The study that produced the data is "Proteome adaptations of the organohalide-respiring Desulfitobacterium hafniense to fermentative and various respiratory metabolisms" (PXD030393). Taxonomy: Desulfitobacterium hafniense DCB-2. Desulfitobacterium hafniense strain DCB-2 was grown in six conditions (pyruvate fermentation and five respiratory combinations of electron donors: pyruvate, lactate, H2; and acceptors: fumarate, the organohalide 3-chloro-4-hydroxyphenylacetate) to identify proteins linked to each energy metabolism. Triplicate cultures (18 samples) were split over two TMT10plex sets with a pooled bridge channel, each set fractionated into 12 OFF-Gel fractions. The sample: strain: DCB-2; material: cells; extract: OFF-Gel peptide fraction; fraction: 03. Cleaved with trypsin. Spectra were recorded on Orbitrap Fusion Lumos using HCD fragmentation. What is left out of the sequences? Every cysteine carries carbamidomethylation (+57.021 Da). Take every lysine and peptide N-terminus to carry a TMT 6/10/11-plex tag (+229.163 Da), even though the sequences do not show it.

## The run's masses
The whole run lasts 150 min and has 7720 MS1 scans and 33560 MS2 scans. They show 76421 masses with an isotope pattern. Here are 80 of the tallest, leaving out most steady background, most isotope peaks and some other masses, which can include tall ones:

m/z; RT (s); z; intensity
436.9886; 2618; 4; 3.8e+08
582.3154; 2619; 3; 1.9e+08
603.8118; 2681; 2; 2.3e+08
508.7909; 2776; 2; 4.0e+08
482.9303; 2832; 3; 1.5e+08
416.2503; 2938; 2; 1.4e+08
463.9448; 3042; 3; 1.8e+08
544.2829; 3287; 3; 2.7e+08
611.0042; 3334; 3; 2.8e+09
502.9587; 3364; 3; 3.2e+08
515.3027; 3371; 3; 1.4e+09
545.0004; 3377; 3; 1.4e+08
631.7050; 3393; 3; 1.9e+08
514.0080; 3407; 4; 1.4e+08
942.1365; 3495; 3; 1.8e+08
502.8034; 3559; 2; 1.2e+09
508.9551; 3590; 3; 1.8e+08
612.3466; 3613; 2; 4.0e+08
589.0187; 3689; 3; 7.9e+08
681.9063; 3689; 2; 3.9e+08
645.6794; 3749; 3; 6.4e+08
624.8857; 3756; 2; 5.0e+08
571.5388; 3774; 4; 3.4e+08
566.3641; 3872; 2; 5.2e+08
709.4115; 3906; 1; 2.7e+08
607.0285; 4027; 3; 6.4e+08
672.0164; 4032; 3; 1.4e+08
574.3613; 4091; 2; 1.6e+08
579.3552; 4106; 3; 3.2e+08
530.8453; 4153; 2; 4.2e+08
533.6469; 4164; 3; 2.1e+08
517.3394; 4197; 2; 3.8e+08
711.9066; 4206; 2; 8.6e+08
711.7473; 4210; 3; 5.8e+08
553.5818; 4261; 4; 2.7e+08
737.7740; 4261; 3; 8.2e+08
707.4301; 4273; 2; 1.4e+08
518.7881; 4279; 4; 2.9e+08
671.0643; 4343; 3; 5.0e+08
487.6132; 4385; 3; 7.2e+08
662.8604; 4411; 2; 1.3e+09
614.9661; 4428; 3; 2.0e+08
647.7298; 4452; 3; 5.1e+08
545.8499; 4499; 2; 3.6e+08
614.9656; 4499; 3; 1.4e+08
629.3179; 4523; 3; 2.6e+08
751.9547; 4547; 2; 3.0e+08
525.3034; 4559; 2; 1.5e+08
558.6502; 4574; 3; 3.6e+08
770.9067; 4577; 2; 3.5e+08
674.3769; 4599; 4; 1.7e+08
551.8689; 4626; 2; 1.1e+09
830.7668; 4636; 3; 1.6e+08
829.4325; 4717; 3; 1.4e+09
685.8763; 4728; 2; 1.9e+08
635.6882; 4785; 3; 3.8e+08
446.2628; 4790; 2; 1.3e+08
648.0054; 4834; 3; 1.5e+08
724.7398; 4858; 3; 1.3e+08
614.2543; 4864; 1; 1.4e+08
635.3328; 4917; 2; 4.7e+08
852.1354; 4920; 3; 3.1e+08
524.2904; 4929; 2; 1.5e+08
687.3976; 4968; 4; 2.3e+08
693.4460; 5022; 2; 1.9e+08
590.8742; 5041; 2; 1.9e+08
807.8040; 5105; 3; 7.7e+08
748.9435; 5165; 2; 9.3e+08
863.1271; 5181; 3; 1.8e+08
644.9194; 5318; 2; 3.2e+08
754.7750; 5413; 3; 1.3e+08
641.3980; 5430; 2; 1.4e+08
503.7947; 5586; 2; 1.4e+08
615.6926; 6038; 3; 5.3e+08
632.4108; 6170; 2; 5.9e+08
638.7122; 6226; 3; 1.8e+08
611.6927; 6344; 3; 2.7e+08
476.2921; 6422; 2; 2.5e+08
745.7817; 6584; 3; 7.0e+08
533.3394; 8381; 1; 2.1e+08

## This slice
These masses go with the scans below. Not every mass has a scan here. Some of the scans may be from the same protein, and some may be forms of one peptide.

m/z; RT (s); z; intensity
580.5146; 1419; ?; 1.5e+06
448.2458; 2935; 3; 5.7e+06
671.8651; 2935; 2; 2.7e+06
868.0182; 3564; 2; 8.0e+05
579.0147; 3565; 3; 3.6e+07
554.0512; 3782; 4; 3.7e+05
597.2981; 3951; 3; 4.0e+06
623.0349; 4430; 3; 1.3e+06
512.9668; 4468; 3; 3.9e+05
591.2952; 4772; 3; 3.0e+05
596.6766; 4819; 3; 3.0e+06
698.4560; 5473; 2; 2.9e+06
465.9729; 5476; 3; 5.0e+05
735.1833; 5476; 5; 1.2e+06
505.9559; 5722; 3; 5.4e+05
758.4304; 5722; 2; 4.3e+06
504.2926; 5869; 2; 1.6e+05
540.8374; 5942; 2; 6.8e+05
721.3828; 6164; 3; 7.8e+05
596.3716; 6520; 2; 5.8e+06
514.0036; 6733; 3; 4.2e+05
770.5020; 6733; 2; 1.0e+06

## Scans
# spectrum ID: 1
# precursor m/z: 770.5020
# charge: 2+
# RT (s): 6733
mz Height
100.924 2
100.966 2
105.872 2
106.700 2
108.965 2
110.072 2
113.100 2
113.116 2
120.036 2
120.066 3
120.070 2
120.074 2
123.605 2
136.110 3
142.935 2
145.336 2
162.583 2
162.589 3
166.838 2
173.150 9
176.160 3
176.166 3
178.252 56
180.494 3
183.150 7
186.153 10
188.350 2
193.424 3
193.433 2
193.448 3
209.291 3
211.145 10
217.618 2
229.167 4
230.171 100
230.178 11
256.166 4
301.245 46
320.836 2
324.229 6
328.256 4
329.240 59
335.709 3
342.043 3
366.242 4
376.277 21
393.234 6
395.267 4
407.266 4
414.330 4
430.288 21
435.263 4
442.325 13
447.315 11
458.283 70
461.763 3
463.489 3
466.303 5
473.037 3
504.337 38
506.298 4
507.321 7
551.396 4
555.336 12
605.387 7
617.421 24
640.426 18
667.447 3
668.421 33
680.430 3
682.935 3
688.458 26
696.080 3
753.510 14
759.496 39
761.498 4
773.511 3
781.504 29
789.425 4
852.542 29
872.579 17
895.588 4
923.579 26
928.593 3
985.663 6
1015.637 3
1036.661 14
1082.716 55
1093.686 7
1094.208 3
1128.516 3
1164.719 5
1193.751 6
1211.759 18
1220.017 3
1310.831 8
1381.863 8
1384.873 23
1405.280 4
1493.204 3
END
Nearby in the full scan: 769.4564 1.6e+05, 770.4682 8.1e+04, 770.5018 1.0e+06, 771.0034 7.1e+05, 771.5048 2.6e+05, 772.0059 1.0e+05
Fragment annotation: 183.150 int PL-CO, 211.145 int PL, 230.171 tag ion, 256.166 int IAA, 301.245 a1, 324.229 int PLI, 329.240 b1, 376.277 y1, 395.267 int PLIA, 430.288 a2, 447.315 y2, 458.283 b2, 466.303 int PLIAA, 504.337 y3, 555.336 b3, 617.421 y4, 640.426 a4, 668.421 b4, 688.458 y5, 753.510 a5, 759.496 y6, 761.498 prec-H2O^2, 781.504 b5, 852.542 b6, 872.579 y7, 895.588 a7, 923.579 b7, 985.663 y8, 1036.661 b8, 1082.716 y9, 1093.686 b9, 1164.719 b10, 1193.751 y10-H2O, 1211.759 y10
Likeliest peptide: VEPLIAALGAK
Assignment confidence: 99%
From: Sulfite reductase, dissimilatory-type beta subunit (Dhaf_0253, B8G0Q2)

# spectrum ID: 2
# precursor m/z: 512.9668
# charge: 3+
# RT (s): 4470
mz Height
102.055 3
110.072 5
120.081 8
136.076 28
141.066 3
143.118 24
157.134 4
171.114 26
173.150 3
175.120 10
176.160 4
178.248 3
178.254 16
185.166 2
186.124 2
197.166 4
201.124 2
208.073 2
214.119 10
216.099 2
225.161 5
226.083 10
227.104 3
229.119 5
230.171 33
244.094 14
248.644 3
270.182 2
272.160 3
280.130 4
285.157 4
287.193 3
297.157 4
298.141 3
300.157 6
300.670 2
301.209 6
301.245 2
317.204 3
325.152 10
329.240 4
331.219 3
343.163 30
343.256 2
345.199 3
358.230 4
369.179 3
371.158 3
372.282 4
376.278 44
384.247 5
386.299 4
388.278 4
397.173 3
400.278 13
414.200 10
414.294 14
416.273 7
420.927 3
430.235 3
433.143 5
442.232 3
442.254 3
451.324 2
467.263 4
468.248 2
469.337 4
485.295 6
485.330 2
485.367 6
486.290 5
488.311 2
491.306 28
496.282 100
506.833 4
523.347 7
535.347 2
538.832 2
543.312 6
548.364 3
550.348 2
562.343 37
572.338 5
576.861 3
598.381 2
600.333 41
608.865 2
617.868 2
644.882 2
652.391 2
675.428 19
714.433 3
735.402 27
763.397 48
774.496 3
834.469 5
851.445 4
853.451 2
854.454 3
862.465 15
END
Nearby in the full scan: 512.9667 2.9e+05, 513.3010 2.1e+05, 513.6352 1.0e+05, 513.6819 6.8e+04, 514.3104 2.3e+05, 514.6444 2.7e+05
Fragment annotation: 136.076 immonium Y, 230.171 tag ion, 287.193 b1, 300.157 int LAD, 358.230 b2, 376.278 y1, 486.290 b3, 491.306 y2, 543.312 b4, 562.343 y3, 572.338 a5, 600.333 b5, 675.428 y4, 735.402 a6, 763.397 b6, 774.496 y5, 834.469 a7, 862.465 b7
Likeliest peptide: GAQGGYVLADK
Assignment confidence: 99%
From: Transcriptional regulator, BadM/Rrf2 family (Dhaf_1145, B8G0Y9)

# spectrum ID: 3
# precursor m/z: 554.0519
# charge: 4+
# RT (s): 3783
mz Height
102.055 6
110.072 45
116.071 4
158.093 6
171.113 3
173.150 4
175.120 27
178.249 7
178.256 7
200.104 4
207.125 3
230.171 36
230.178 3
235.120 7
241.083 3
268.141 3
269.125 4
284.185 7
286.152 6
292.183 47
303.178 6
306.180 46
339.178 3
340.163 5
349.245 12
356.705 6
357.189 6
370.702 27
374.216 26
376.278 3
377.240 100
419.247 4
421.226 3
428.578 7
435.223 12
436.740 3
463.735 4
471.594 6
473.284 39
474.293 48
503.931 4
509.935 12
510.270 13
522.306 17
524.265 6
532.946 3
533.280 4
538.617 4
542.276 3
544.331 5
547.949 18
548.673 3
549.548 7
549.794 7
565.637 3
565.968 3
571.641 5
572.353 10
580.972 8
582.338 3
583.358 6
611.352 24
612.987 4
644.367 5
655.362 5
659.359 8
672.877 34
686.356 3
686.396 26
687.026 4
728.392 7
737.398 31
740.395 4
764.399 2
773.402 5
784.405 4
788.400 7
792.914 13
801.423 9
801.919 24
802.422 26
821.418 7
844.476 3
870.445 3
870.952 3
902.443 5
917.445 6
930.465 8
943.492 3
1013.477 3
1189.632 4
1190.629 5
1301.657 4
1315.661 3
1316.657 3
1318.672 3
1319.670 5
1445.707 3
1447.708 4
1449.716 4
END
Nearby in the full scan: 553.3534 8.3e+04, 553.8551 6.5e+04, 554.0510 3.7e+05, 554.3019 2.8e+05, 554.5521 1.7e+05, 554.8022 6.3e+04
Fragment annotation: 102.055 immonium E, 110.072 immonium H, 158.093 y1-NH3, 171.113 int VA, 175.120 y1, 200.104 int AQ, 207.125 int PH-CO, 230.171 tag ion, 235.120 int PH, 286.152 y2-NH3, 303.178 y2, 306.180 b3^2, 349.245 a1, 357.189 y3-NH3, 370.702 b4^2, 374.216 y3, 377.240 b1, 428.578 b7^3, 435.223 b5^2, 463.735 b6^2, 471.594 b8^3, 473.284 y4, 474.293 b2, 509.935 b9^3, 510.270 b9^3 isotope, 544.331 int EGK, 547.949 b10^3, 549.548 prec-H2O^4, 549.794 prec-NH3^4, 572.353 y5, 580.972 b11^3, 583.358 a3, 611.352 b3, 612.987 y14^3, 644.367 y9^2, 659.359 int GKED, 672.877 y10^2, 686.396 y6, 728.392 y11-H2O^2, 737.398 y11^2, 740.395 b4, 764.399 b9^2, 792.914 y12-H2O^2, 801.423 y7, 801.919 y12^2, 802.422 y12^2 isotope, 821.418 b10^2, 870.445 y13^2, 870.952 b11^2, 930.465 y8
Likeliest peptide: FPHEEGKEDNVVAQR
Assignment confidence: 99%
From: L-lactate permease (Dhaf_3408, B8FPJ4)

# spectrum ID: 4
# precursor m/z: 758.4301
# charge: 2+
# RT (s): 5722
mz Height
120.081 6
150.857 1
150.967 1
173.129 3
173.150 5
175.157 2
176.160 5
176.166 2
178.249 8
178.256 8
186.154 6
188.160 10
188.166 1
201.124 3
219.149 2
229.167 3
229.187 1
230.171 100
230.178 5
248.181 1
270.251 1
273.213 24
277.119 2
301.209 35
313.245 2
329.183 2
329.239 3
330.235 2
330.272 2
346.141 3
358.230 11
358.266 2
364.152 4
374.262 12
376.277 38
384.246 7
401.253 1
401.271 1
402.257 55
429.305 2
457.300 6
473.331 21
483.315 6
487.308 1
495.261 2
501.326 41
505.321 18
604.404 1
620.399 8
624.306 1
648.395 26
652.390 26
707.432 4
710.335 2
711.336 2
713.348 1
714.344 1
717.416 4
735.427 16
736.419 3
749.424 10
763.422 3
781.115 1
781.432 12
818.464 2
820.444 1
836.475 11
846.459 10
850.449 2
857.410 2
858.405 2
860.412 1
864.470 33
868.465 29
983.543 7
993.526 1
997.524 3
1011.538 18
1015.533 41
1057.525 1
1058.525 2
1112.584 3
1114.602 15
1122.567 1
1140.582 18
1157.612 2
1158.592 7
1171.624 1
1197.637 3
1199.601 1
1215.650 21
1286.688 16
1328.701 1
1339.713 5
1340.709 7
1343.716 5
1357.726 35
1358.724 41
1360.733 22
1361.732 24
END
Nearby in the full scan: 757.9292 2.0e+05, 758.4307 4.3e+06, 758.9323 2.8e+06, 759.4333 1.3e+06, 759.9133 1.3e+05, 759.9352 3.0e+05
Fragment annotation: 120.081 immonium F, 173.129 int TV-CO, 201.124 int TV, 230.171 tag ion, 273.213 a1, 277.119 int EF, 301.209 b1, 346.141 int FSE-H2O, 358.266 y1-H2O, 364.152 int FSE, 374.262 a2, 376.277 y1, 384.246 b2-H2O, 402.257 b2, 473.331 a3, 483.315 b3-H2O, 487.308 y2-H2O, 501.326 b3, 505.321 y2, 620.399 a4, 648.395 b4, 652.390 y3, 707.432 a5, 717.416 b5-H2O, 735.427 b5, 749.424 prec-H2O^2, 763.422 y4-H2O, 781.432 y4, 836.475 a6, 846.459 b6-H2O, 850.449 y5-H2O, 864.470 b6, 868.465 y5, 983.543 a7, 993.526 b7-H2O, 997.524 y6-H2O, 1011.538 b7, 1015.533 y6, 1112.584 a8, 1114.602 y7, 1122.567 b8-H2O, 1140.582 b8, 1197.637 y8-H2O, 1215.650 y8
Likeliest peptide: ATVFSEFEK
Assignment confidence: 99%
From: Inner-membrane translocator (Dhaf_4552, B8FWQ5)

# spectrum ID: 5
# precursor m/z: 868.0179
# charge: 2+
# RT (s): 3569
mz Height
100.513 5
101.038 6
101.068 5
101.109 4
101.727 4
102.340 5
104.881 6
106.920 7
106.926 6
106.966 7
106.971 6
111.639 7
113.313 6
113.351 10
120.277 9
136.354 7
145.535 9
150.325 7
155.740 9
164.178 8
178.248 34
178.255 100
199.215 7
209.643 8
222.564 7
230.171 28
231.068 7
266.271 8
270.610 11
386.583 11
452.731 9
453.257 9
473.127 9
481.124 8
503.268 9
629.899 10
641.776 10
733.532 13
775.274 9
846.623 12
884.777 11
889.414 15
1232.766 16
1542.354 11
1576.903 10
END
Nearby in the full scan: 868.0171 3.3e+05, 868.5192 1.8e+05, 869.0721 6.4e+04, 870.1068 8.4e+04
Fragment annotation: 230.171 tag ion, 503.268 b3, 733.532 y2, 846.623 y3, 889.414 b6, 1232.766 y6
Likeliest peptide: SADEQEIKK
Assignment confidence: 90%
From: Chaperone protein DnaJ (dnaJ, B8FUN3)

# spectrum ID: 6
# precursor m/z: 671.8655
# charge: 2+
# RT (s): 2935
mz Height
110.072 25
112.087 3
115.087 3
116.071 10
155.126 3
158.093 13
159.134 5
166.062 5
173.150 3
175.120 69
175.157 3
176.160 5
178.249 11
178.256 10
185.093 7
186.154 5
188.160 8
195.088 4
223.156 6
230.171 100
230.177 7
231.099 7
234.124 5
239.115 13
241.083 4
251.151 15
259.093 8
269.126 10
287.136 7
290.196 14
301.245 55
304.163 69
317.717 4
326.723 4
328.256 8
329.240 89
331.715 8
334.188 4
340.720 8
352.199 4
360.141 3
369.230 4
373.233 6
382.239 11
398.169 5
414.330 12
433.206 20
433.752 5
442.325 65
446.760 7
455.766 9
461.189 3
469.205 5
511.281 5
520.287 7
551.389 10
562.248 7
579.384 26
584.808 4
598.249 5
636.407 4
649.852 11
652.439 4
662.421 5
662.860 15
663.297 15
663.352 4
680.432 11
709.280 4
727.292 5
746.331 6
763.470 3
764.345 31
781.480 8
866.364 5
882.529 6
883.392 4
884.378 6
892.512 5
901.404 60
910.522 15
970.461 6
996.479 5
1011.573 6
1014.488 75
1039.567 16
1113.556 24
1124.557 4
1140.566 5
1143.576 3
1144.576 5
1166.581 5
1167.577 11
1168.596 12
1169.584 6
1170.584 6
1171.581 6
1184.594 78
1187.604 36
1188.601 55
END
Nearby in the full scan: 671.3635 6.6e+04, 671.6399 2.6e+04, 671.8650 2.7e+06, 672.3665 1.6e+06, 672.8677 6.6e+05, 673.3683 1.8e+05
Fragment annotation: 110.072 immonium H, 112.087 immonium R-NH3, 158.093 y1-NH3, 175.120 y1, 223.156 int IH-CO, 230.171 tag ion, 231.099 int TE, 239.115 int HT, 241.083 int EE-H2O, 251.151 int IH, 259.093 int EE, 287.136 y2-NH3, 301.245 a1, 304.163 y2, 329.240 b1, 331.715 b4-H2O^2, 334.188 int IHT-H2O, 340.720 b4^2, 352.199 int IHT, 360.141 int TEE, 382.239 b5-H2O^2, 414.330 a2, 433.206 y3, 442.325 b2, 446.760 b6-H2O^2, 455.766 b6^2, 461.189 int TTEE, 469.205 int HTTE, 511.281 b7-H2O^2, 520.287 b7^2, 551.389 a3, 562.248 y4, 579.384 b3, 584.808 b8^2, 652.439 a4, 662.421 b4-H2O, 662.860 prec-H2O^2, 663.297 y5, 663.352 prec-NH3^2, 680.432 b4, 746.331 y6-H2O, 763.470 b5-H2O, 764.345 y6, 781.480 b5, 882.529 a6, 883.392 y7-H2O, 884.378 y7-NH3, 892.512 b6-H2O, 901.404 y7, 910.522 b6, 996.479 y8-H2O, 1011.573 a7, 1014.488 y8, 1039.567 b7
Likeliest peptide: VIHTTEEER
Assignment confidence: 99%
From: ABC transporter related (Dhaf_4261, B8FUJ6)

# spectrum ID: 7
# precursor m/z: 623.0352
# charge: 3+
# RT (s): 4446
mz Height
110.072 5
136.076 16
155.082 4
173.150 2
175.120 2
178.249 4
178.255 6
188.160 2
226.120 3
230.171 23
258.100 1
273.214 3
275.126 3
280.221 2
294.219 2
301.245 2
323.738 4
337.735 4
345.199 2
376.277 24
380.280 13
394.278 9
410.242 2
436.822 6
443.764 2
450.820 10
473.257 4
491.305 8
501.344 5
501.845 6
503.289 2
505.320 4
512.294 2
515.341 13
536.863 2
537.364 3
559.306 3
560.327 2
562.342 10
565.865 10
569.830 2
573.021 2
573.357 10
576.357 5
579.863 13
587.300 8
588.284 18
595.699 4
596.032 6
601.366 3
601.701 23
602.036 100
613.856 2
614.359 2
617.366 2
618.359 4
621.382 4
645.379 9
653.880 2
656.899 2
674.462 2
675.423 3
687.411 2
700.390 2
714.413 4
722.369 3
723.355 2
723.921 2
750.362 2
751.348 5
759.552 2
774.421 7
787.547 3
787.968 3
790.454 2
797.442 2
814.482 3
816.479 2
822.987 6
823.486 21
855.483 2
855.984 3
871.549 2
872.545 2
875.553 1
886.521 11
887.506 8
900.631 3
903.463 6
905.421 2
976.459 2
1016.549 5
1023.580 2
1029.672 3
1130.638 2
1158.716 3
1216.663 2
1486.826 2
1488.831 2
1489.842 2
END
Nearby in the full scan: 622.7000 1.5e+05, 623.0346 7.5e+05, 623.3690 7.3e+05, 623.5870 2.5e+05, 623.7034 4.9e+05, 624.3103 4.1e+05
Fragment annotation: 230.171 tag ion, 294.219 b1^2, 337.735 b2^2, 376.277 y1, 394.278 b3^2, 450.820 b4^2, 491.305 y2, 515.341 b5^2, 562.342 y3, 579.863 b6^2, 601.701 prec-CH4SO^3, 645.379 y4-CH4SO, 674.462 b2, 759.552 a3, 774.421 y5-CH4SO, 787.547 b3, 900.631 b4, 903.463 y6-CH4SO, 1016.549 y7-CH4SO, 1029.672 b5, 1158.716 b6, 1216.663 y9-CH4SO
Likeliest peptide: KSLLEEM(ox)ADK
Assignment confidence: 99%
From: Golgi phosphoprotein 3 (Dhaf_0784, B8FWW2)

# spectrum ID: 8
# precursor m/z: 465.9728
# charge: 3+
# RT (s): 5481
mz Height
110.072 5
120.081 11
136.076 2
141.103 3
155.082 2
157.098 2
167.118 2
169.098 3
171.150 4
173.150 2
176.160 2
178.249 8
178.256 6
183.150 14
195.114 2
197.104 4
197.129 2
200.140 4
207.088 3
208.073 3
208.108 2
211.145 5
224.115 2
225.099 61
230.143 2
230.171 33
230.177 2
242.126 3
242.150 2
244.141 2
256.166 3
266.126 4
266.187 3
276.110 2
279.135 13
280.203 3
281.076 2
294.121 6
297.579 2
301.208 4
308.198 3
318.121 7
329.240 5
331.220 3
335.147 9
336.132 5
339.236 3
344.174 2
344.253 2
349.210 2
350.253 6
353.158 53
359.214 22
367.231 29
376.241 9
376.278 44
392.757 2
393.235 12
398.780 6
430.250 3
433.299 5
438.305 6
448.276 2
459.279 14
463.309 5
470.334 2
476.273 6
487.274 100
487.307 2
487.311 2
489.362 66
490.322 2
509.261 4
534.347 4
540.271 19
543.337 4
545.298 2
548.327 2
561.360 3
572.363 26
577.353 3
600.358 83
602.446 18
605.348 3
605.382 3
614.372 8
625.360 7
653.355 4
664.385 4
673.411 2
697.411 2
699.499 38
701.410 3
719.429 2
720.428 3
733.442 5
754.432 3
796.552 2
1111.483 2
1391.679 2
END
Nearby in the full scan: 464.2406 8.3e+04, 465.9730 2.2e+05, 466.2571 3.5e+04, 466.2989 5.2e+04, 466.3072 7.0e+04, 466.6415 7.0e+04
Fragment annotation: 167.118 int PP-CO, 183.150 int LP-CO, 195.114 int PP, 211.145 int LP, 230.171 tag ion, 242.150 int QL, 266.187 y5^3, 308.198 int LPP, 331.220 a1, 350.253 y4^2, 359.214 b1, 376.278 y1, 398.780 y5^2, 459.279 a2, 487.274 b2, 489.362 y2, 572.363 a3, 600.358 b3, 602.446 y3, 697.411 b4, 699.499 y4, 796.552 y5
Likeliest peptide: EQLPPIIK
Assignment confidence: 99%
From: Sulfite reductase, dissimilatory-type beta subunit (Dhaf_0253, B8G0Q2)

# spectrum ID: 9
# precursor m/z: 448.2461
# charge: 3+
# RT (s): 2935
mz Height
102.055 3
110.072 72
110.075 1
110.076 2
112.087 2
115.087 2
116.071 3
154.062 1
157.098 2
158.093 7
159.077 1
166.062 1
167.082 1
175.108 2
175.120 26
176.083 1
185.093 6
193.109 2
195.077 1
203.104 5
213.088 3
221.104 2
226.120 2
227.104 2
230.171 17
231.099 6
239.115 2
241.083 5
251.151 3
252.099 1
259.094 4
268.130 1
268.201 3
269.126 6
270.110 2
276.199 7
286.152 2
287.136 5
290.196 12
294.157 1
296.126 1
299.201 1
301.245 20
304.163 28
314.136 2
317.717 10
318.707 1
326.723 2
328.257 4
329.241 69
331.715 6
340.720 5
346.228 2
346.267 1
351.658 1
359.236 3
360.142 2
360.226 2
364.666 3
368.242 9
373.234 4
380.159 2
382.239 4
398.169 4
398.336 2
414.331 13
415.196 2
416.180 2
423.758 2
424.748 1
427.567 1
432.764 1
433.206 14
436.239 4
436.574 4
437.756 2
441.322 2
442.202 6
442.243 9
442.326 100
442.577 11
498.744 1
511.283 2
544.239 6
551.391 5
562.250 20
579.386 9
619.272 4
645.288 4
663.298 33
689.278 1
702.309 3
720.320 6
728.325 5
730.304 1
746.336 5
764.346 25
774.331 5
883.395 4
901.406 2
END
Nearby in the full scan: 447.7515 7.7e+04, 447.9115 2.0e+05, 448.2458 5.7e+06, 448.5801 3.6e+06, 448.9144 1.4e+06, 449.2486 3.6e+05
The same neutral mass as scan 6, in a different charge state and at about the same time. Shared peaks include that scan's b4^2, y1, y2, y3, y4, y5, y6 and y7.
Fragment annotation: 102.055 immonium E, 110.072 immonium H, 112.087 immonium R-NH3, 158.093 y1-NH3, 175.108 int TT-CO, 175.120 y1, 185.093 int TT-H2O, 203.104 int TT, 213.088 int TE-H2O, 221.104 int HT-H2O, 230.171 tag ion, 231.099 int TE, 239.115 int HT, 241.083 int EE-H2O, 251.151 int IH, 259.094 int EE, 286.152 y2-H2O, 287.136 y2-NH3, 290.196 b3^2, 301.245 a1, 304.163 y2, 329.241 b1, 331.715 b4-H2O^2, 340.720 b4^2, 360.142 int TEE, 382.239 b5-H2O^2, 414.331 a2, 415.196 y3-H2O, 416.180 y3-NH3, 433.206 y3, 442.202 y7-H2O^2, 442.243 prec-H2O^3, 442.326 b2, 442.577 prec-H2O^3 isotope, 498.744 y8-H2O^2, 511.283 b7-H2O^2, 544.239 y4-H2O, 551.391 a3, 562.250 y4, 579.386 b3, 645.288 y5-H2O, 663.298 y5, 746.336 y6-H2O, 764.346 y6, 883.395 y7-H2O, 901.406 y7
Likeliest peptide: VIHTTEEER
Assignment confidence: 99%
From: ABC transporter related (Dhaf_4261, B8FUJ6)

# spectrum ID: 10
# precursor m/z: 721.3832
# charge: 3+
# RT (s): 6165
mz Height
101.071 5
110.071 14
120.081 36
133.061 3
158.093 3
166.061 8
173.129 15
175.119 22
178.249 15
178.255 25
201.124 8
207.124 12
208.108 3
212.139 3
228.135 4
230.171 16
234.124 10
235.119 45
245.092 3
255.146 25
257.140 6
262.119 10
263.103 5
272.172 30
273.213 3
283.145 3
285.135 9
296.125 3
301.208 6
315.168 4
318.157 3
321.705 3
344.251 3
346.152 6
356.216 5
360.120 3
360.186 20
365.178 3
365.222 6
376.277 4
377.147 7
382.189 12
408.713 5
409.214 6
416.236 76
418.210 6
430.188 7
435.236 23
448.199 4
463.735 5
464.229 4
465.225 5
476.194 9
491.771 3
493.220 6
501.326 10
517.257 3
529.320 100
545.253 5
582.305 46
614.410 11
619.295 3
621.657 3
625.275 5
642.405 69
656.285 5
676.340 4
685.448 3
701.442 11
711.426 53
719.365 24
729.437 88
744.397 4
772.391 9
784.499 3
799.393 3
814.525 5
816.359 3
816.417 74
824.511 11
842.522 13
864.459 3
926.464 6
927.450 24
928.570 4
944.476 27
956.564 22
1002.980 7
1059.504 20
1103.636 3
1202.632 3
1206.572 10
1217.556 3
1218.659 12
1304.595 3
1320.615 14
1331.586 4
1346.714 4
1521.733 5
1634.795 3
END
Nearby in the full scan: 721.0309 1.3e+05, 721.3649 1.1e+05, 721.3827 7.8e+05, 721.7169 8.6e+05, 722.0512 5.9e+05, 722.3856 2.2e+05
Fragment annotation: 101.071 immonium Q, 110.071 immonium H, 120.081 immonium F, 158.093 y1-NH3, 173.129 int IS-CO, 175.119 y1, 201.124 int IS, 207.124 int PH-CO, 228.135 int IN, 230.171 tag ion, 234.124 int NF-CO, 235.119 int PH, 255.146 y2-NH3, 257.140 int HF-CO, 262.119 int NF, 263.103 int FD, 272.172 y2, 273.213 a1, 283.145 y4-NH3^2, 285.135 int HF, 301.208 b1, 315.168 int SIN, 360.186 y5^2, 377.147 int NFD, 382.189 int PHF, 408.713 y6^2, 416.236 b2, 418.210 y3-NH3, 435.236 y3, 448.199 int HFY, 464.229 y7-NH3^2, 501.326 a3, 529.320 b3, 545.253 int PHFY, 582.305 y4, 614.410 a4, 642.405 b4, 701.442 a5, 711.426 b5-H2O, 719.365 y5, 729.437 b5, 799.393 y6-NH3, 814.525 a6, 816.417 y6, 824.511 b6-H2O, 842.522 b6, 864.459 b13^2, 927.450 y7-NH3, 928.570 a7, 944.476 y7, 956.564 b7, 1059.504 y8, 1103.636 b8, 1206.572 y9, 1218.659 b9, 1320.615 y10, 1346.714 b10
Likeliest peptide: ADLISINFDQPHFYPR
Assignment confidence: 99%
From: 5-methylthioadenosine/S-adenosylhomocysteine deaminase (mtaD, B8FRL9)

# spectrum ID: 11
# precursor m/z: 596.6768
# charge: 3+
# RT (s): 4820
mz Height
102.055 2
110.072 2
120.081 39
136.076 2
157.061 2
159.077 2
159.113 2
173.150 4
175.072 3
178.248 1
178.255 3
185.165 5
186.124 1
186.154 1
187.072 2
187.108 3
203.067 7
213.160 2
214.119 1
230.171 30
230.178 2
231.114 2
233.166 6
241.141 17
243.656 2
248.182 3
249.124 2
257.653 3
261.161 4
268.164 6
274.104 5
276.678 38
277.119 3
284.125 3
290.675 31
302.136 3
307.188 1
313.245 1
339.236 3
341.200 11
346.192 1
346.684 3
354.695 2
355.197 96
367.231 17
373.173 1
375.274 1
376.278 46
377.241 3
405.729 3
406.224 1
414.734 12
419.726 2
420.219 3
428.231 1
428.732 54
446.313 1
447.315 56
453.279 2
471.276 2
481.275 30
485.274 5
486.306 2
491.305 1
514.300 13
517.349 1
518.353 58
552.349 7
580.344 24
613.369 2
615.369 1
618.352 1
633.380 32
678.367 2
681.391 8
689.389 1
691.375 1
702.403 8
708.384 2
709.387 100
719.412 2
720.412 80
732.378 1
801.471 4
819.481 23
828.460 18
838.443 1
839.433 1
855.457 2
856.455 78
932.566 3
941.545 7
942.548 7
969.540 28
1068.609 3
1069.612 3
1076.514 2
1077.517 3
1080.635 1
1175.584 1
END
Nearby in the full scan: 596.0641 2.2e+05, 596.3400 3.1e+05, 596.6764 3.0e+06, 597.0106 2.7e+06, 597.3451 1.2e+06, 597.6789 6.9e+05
Fragment annotation: 102.055 immonium E, 110.072 immonium H, 120.081 immonium F, 159.077 int DA-CO, 159.113 int VS-CO, 175.072 int SD-CO, 185.165 int LV-CO, 186.124 int NV-CO, 187.072 int DA, 187.108 int VS, 203.067 int SD, 213.160 int LV, 214.119 int NV, 230.171 tag ion, 233.166 int FL-CO, 241.141 b2^2, 249.124 int EF-CO, 261.161 int FL, 274.104 int SDA, 277.119 int EF, 284.125 int VSD-H2O, 290.675 b3^2, 302.136 int VSD, 339.236 a1, 346.192 b4-H2O^2, 346.684 b4-NH3^2, 355.197 b4^2, 367.231 b1, 373.173 int VSDA, 376.278 y1, 419.726 b5-H2O^2, 420.219 b5-NH3^2, 428.732 b5^2, 447.315 y2, 453.279 a2, 481.275 b2, 485.274 b6^2, 518.353 y3, 552.349 a3, 580.344 b3, 615.369 y4-H2O, 633.380 y4, 681.391 a4, 691.375 b4-H2O, 702.403 y5-H2O, 709.387 b4, 720.412 y5, 801.471 y6-H2O, 819.481 y6, 828.460 a5, 838.443 b5-H2O, 839.433 b5-NH3, 856.455 b5, 932.566 y7, 941.545 a6, 942.548 a6 isotope, 969.540 b6, 1068.609 b7, 1069.612 b7 isotope
Likeliest peptide: HNVEFLVSDAAK
Assignment confidence: 99%
From: Sulfite reductase, dissimilatory-type beta subunit (Dhaf_0253, B8G0Q2)

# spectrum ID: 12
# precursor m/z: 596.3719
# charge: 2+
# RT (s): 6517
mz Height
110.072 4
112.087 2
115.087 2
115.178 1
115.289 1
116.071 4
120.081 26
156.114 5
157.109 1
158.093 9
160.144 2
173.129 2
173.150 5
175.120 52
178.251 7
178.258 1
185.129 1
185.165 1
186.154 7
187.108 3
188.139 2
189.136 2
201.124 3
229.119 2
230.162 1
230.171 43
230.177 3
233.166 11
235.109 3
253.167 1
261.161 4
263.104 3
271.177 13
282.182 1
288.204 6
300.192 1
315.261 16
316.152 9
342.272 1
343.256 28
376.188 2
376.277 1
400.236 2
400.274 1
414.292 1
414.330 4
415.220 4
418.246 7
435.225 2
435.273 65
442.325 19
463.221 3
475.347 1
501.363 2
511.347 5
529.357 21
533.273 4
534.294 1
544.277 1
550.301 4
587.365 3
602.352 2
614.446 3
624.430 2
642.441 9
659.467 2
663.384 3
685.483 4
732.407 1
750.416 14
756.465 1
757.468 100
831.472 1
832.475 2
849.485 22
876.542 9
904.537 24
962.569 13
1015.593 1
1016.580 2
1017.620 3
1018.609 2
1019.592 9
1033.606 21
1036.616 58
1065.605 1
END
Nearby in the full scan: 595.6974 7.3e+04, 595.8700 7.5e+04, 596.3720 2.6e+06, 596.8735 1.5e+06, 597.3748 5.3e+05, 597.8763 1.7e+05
Fragment annotation: 112.087 immonium R-NH3, 120.081 immonium F, 157.109 y1-H2O, 158.093 y1-NH3, 173.129 int SL-CO, 175.120 y1, 187.108 int VS, 201.124 int SL, 229.119 int LD, 230.171 tag ion, 233.166 int FI-CO, 235.109 int DF-CO, 261.161 int FI, 263.104 int DF, 271.177 y2-NH3, 282.182 int VSL-H2O, 288.204 y2, 300.192 int VSL, 315.261 a1, 316.152 int SLD, 343.256 b1, 376.188 int LDF, 414.330 a2, 415.220 int VSLD, 418.246 y3-NH3, 435.273 y3, 442.325 b2, 463.221 int SLDF, 501.363 a3, 511.347 b3-H2O, 529.357 b3, 533.273 y4-NH3, 550.301 y4, 587.365 prec-H2O^2, 614.446 a4, 624.430 b4-H2O, 642.441 b4, 663.384 y5, 732.407 y6-H2O, 750.416 y6, 757.468 b5, 831.472 y7-H2O, 849.485 y7, 876.542 a6, 904.537 b6, 1017.620 b7
Likeliest peptide: LVSLDFIR
Assignment confidence: 99%
From: Sulfite reductase, dissimilatory-type beta subunit (Dhaf_0253, B8G0Q2)

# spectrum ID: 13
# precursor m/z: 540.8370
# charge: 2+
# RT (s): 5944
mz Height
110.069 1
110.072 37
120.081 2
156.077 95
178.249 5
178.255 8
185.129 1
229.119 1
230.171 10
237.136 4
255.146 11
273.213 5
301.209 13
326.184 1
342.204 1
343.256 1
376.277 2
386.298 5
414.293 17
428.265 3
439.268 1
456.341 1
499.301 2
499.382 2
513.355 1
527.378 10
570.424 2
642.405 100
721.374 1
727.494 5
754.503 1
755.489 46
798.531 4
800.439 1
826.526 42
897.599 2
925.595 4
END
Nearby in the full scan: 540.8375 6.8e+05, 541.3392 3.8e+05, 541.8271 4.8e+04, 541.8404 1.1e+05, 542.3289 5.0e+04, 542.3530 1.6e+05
Fragment annotation: 110.072 immonium H, 156.077 y1, 185.129 int LA, 229.119 int LD, 230.171 tag ion, 237.136 y2-H2O, 255.146 y2, 273.213 a1, 301.209 b1, 326.184 y3, 342.204 int LLD, 386.298 a2, 414.293 b2, 439.268 y4, 499.382 a3, 527.378 b3, 642.405 b4, 727.494 a5, 755.489 b5, 798.531 a6, 826.526 b6, 897.599 a7, 925.595 b7
Likeliest peptide: ALLDLAVH
Assignment confidence: 99%
From: Transcriptional regulator, BadM/Rrf2 family (Dhaf_1145, B8G0Y9)

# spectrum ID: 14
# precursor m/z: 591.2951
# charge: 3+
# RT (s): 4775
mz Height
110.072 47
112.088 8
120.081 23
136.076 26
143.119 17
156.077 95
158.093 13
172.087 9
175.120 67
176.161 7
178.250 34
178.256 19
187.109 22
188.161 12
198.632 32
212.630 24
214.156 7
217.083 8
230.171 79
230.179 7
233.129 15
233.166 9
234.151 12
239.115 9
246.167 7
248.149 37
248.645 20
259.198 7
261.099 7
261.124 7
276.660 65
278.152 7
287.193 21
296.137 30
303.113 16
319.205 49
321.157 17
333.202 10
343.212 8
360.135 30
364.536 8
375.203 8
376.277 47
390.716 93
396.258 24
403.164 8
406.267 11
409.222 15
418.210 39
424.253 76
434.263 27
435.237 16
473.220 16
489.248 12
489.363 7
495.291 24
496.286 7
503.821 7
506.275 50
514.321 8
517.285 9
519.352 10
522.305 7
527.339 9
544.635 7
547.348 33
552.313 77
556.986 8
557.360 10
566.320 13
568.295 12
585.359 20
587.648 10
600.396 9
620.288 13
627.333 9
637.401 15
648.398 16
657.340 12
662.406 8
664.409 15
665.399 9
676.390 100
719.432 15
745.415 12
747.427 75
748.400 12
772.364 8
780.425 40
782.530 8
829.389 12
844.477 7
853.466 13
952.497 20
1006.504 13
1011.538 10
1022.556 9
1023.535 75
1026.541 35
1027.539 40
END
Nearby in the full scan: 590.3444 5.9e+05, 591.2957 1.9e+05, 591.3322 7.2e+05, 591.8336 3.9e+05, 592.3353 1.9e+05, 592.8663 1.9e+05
Fragment annotation: 110.072 immonium H, 120.081 immonium F, 156.077 y1, 212.630 b2^2, 230.171 tag ion, 239.115 y2-CH4SO, 248.149 b3^2, 259.198 a1, 276.660 b4^2, 287.193 b1, 296.137 y3-CH4SO, 303.113 y2, 333.202 b5^2, 360.135 y3, 390.716 b6^2, 396.258 a2, 409.222 y4-CH4SO, 424.253 b2, 473.220 y4, 495.291 b3, 552.313 b4, 620.288 y5, 637.401 a5, 657.340 y6-CH4SO, 665.399 b5, 772.364 y7-CH4SO, 780.425 b6, 829.389 y8-CH4SO
Likeliest peptide: GHAGIDVGDTFIGM(ox)H
Assignment confidence: 99%
From: UPF0340 protein Dhaf_4827 (Dhaf_4827, B8FZ70)

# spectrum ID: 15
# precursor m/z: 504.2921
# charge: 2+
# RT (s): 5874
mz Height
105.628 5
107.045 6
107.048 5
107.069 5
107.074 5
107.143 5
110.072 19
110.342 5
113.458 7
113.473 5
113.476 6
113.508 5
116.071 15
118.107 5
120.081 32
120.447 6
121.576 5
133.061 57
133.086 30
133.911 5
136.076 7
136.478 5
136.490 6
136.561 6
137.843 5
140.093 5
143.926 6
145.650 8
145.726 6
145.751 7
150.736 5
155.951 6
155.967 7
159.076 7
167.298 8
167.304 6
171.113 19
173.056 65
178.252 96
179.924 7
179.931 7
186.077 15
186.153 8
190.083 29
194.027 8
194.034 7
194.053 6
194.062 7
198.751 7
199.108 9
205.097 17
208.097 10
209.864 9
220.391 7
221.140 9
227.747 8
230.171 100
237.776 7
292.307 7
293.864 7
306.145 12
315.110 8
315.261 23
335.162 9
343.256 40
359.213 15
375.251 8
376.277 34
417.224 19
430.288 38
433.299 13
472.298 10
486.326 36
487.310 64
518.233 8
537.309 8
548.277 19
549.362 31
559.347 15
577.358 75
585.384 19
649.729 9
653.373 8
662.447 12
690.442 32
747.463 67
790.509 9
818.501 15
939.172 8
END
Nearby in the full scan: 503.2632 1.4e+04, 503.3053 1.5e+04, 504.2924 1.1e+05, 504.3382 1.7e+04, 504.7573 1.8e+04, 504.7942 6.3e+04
Fragment annotation: 120.081 immonium F, 133.061 y1, 173.056 y2-NH3, 190.083 y2, 230.171 tag ion, 315.261 a1, 343.256 b1, 430.288 b2, 549.362 a3, 559.347 b3-H2O, 577.358 b3, 662.447 a4, 690.442 b4, 747.463 b5, 790.509 a6, 818.501 b6
Likeliest peptide: ISFIGAGN
Assignment confidence: 99%
From: Pyrroline-5-carboxylate reductase (proC, B8FUB4)

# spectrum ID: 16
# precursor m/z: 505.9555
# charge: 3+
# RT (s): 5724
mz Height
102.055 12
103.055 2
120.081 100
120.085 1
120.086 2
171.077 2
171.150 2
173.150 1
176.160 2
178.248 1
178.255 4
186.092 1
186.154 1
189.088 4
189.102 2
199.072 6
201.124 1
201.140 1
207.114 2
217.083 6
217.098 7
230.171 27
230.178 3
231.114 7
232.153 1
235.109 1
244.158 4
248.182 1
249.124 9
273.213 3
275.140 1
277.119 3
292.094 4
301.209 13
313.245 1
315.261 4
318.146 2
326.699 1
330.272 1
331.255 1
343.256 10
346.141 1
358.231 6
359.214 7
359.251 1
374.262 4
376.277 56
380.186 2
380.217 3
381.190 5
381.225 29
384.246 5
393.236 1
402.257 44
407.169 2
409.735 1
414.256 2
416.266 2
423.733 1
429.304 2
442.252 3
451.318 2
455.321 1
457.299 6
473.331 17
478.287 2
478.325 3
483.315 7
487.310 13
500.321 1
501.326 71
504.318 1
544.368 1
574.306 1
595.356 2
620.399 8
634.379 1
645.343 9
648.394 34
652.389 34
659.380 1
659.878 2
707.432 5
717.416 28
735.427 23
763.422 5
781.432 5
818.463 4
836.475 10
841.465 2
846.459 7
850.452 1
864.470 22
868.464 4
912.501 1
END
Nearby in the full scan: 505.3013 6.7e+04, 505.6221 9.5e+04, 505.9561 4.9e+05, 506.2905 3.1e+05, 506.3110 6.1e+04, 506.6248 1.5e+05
Same neutral mass as scan 4, in a different charge state and at about the same time. Recurring here: that scan's b3, b4, b5, b6, y1, y3, y4 and y5.
Fragment annotation: 102.055 immonium E, 120.081 immonium F, 189.088 int SE-CO, 199.072 int SE-H2O, 201.124 int TV, 207.114 int FS-CO, 217.083 int SE, 217.098 int FS-H2O, 230.171 tag ion, 235.109 int FS, 244.158 y2-H2O^2, 249.124 int EF-CO, 273.213 a1, 277.119 int EF, 301.209 b1, 326.699 y3^2, 359.251 y1-NH3, 374.262 a2, 376.277 y1, 384.246 b2-H2O, 402.257 b2, 473.331 a3, 483.315 b3-H2O, 487.310 y2-H2O, 501.326 b3, 620.399 a4, 634.379 y3-H2O, 648.394 b4, 652.389 y3, 707.432 a5, 717.416 b5-H2O, 735.427 b5, 763.422 y4-H2O, 781.432 y4, 836.475 a6, 846.459 b6-H2O, 850.452 y5-H2O, 864.470 b6, 868.464 y5
Likeliest peptide: ATVFSEFEK
Assignment confidence: 99%
From: Inner-membrane translocator (Dhaf_4552, B8FWQ5)

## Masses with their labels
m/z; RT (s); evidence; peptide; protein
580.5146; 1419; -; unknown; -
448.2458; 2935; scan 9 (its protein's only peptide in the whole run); VIHTTEEER; ABC transporter related (B8FUJ6) (rests on one peptide)
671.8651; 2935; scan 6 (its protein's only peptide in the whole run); VIHTTEEER; ABC transporter related (B8FUJ6) (rests on one peptide)
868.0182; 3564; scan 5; SADEQEIKK; dnaJ
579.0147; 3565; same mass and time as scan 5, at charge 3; SADEQEIKK; dnaJ
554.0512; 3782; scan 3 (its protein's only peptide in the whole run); FPHEEGKEDNVVAQR; L-lactate permease (B8FPJ4) (rests on one peptide)
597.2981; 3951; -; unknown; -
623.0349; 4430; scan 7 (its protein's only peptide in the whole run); KSLLEEM(ox)ADK; Golgi phosphoprotein 3 (B8FWW2) (rests on one peptide)
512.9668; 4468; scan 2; GAQGGYVLADK; Transcriptional regulator, BadM/Rrf2 family (B8G0Y9)
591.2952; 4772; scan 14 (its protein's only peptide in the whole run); GHAGIDVGDTFIGM(ox)H; UPF0340 protein Dhaf_4827 (B8FZ70) (rests on one peptide)
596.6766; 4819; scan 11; HNVEFLVSDAAK; Sulfite reductase, dissimilatory-type beta subunit (B8G0Q2)
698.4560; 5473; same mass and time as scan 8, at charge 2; EQLPPIIK; Sulfite reductase, dissimilatory-type beta subunit (B8G0Q2)
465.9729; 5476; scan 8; EQLPPIIK; Sulfite reductase, dissimilatory-type beta subunit (B8G0Q2)
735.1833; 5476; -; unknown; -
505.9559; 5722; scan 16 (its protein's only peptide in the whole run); ATVFSEFEK; Inner-membrane translocator (B8FWQ5) (rests on one peptide)
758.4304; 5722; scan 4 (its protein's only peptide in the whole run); ATVFSEFEK; Inner-membrane translocator (B8FWQ5) (rests on one peptide)
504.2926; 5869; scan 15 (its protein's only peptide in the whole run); ISFIGAGN; proC (rests on one peptide)
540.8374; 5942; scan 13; ALLDLAVH; Transcriptional regulator, BadM/Rrf2 family (B8G0Y9)
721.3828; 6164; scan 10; ADLISINFDQPHFYPR; mtaD
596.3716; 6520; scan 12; LVSLDFIR; Sulfite reductase, dissimilatory-type beta subunit (B8G0Q2)
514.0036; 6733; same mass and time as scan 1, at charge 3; VEPLIAALGAK; Sulfite reductase, dissimilatory-type beta subunit (B8G0Q2)
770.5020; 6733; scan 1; VEPLIAALGAK; Sulfite reductase, dissimilatory-type beta subunit (B8G0Q2)

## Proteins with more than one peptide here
- Scans 1, 8, 11 and 12: 4 peptides of Sulfite reductase, dissimilatory-type beta subunit (Dhaf_0253, B8G0Q2). These scans cover residues 13-20, 57-64 and 84-106 of its 352 residues.
- Scans 2 and 13: 2 peptides of Transcriptional regulator, BadM/Rrf2 family (Dhaf_1145, B8G0Y9). These scans cover residues 13-20 and 60-70 of its 147 residues.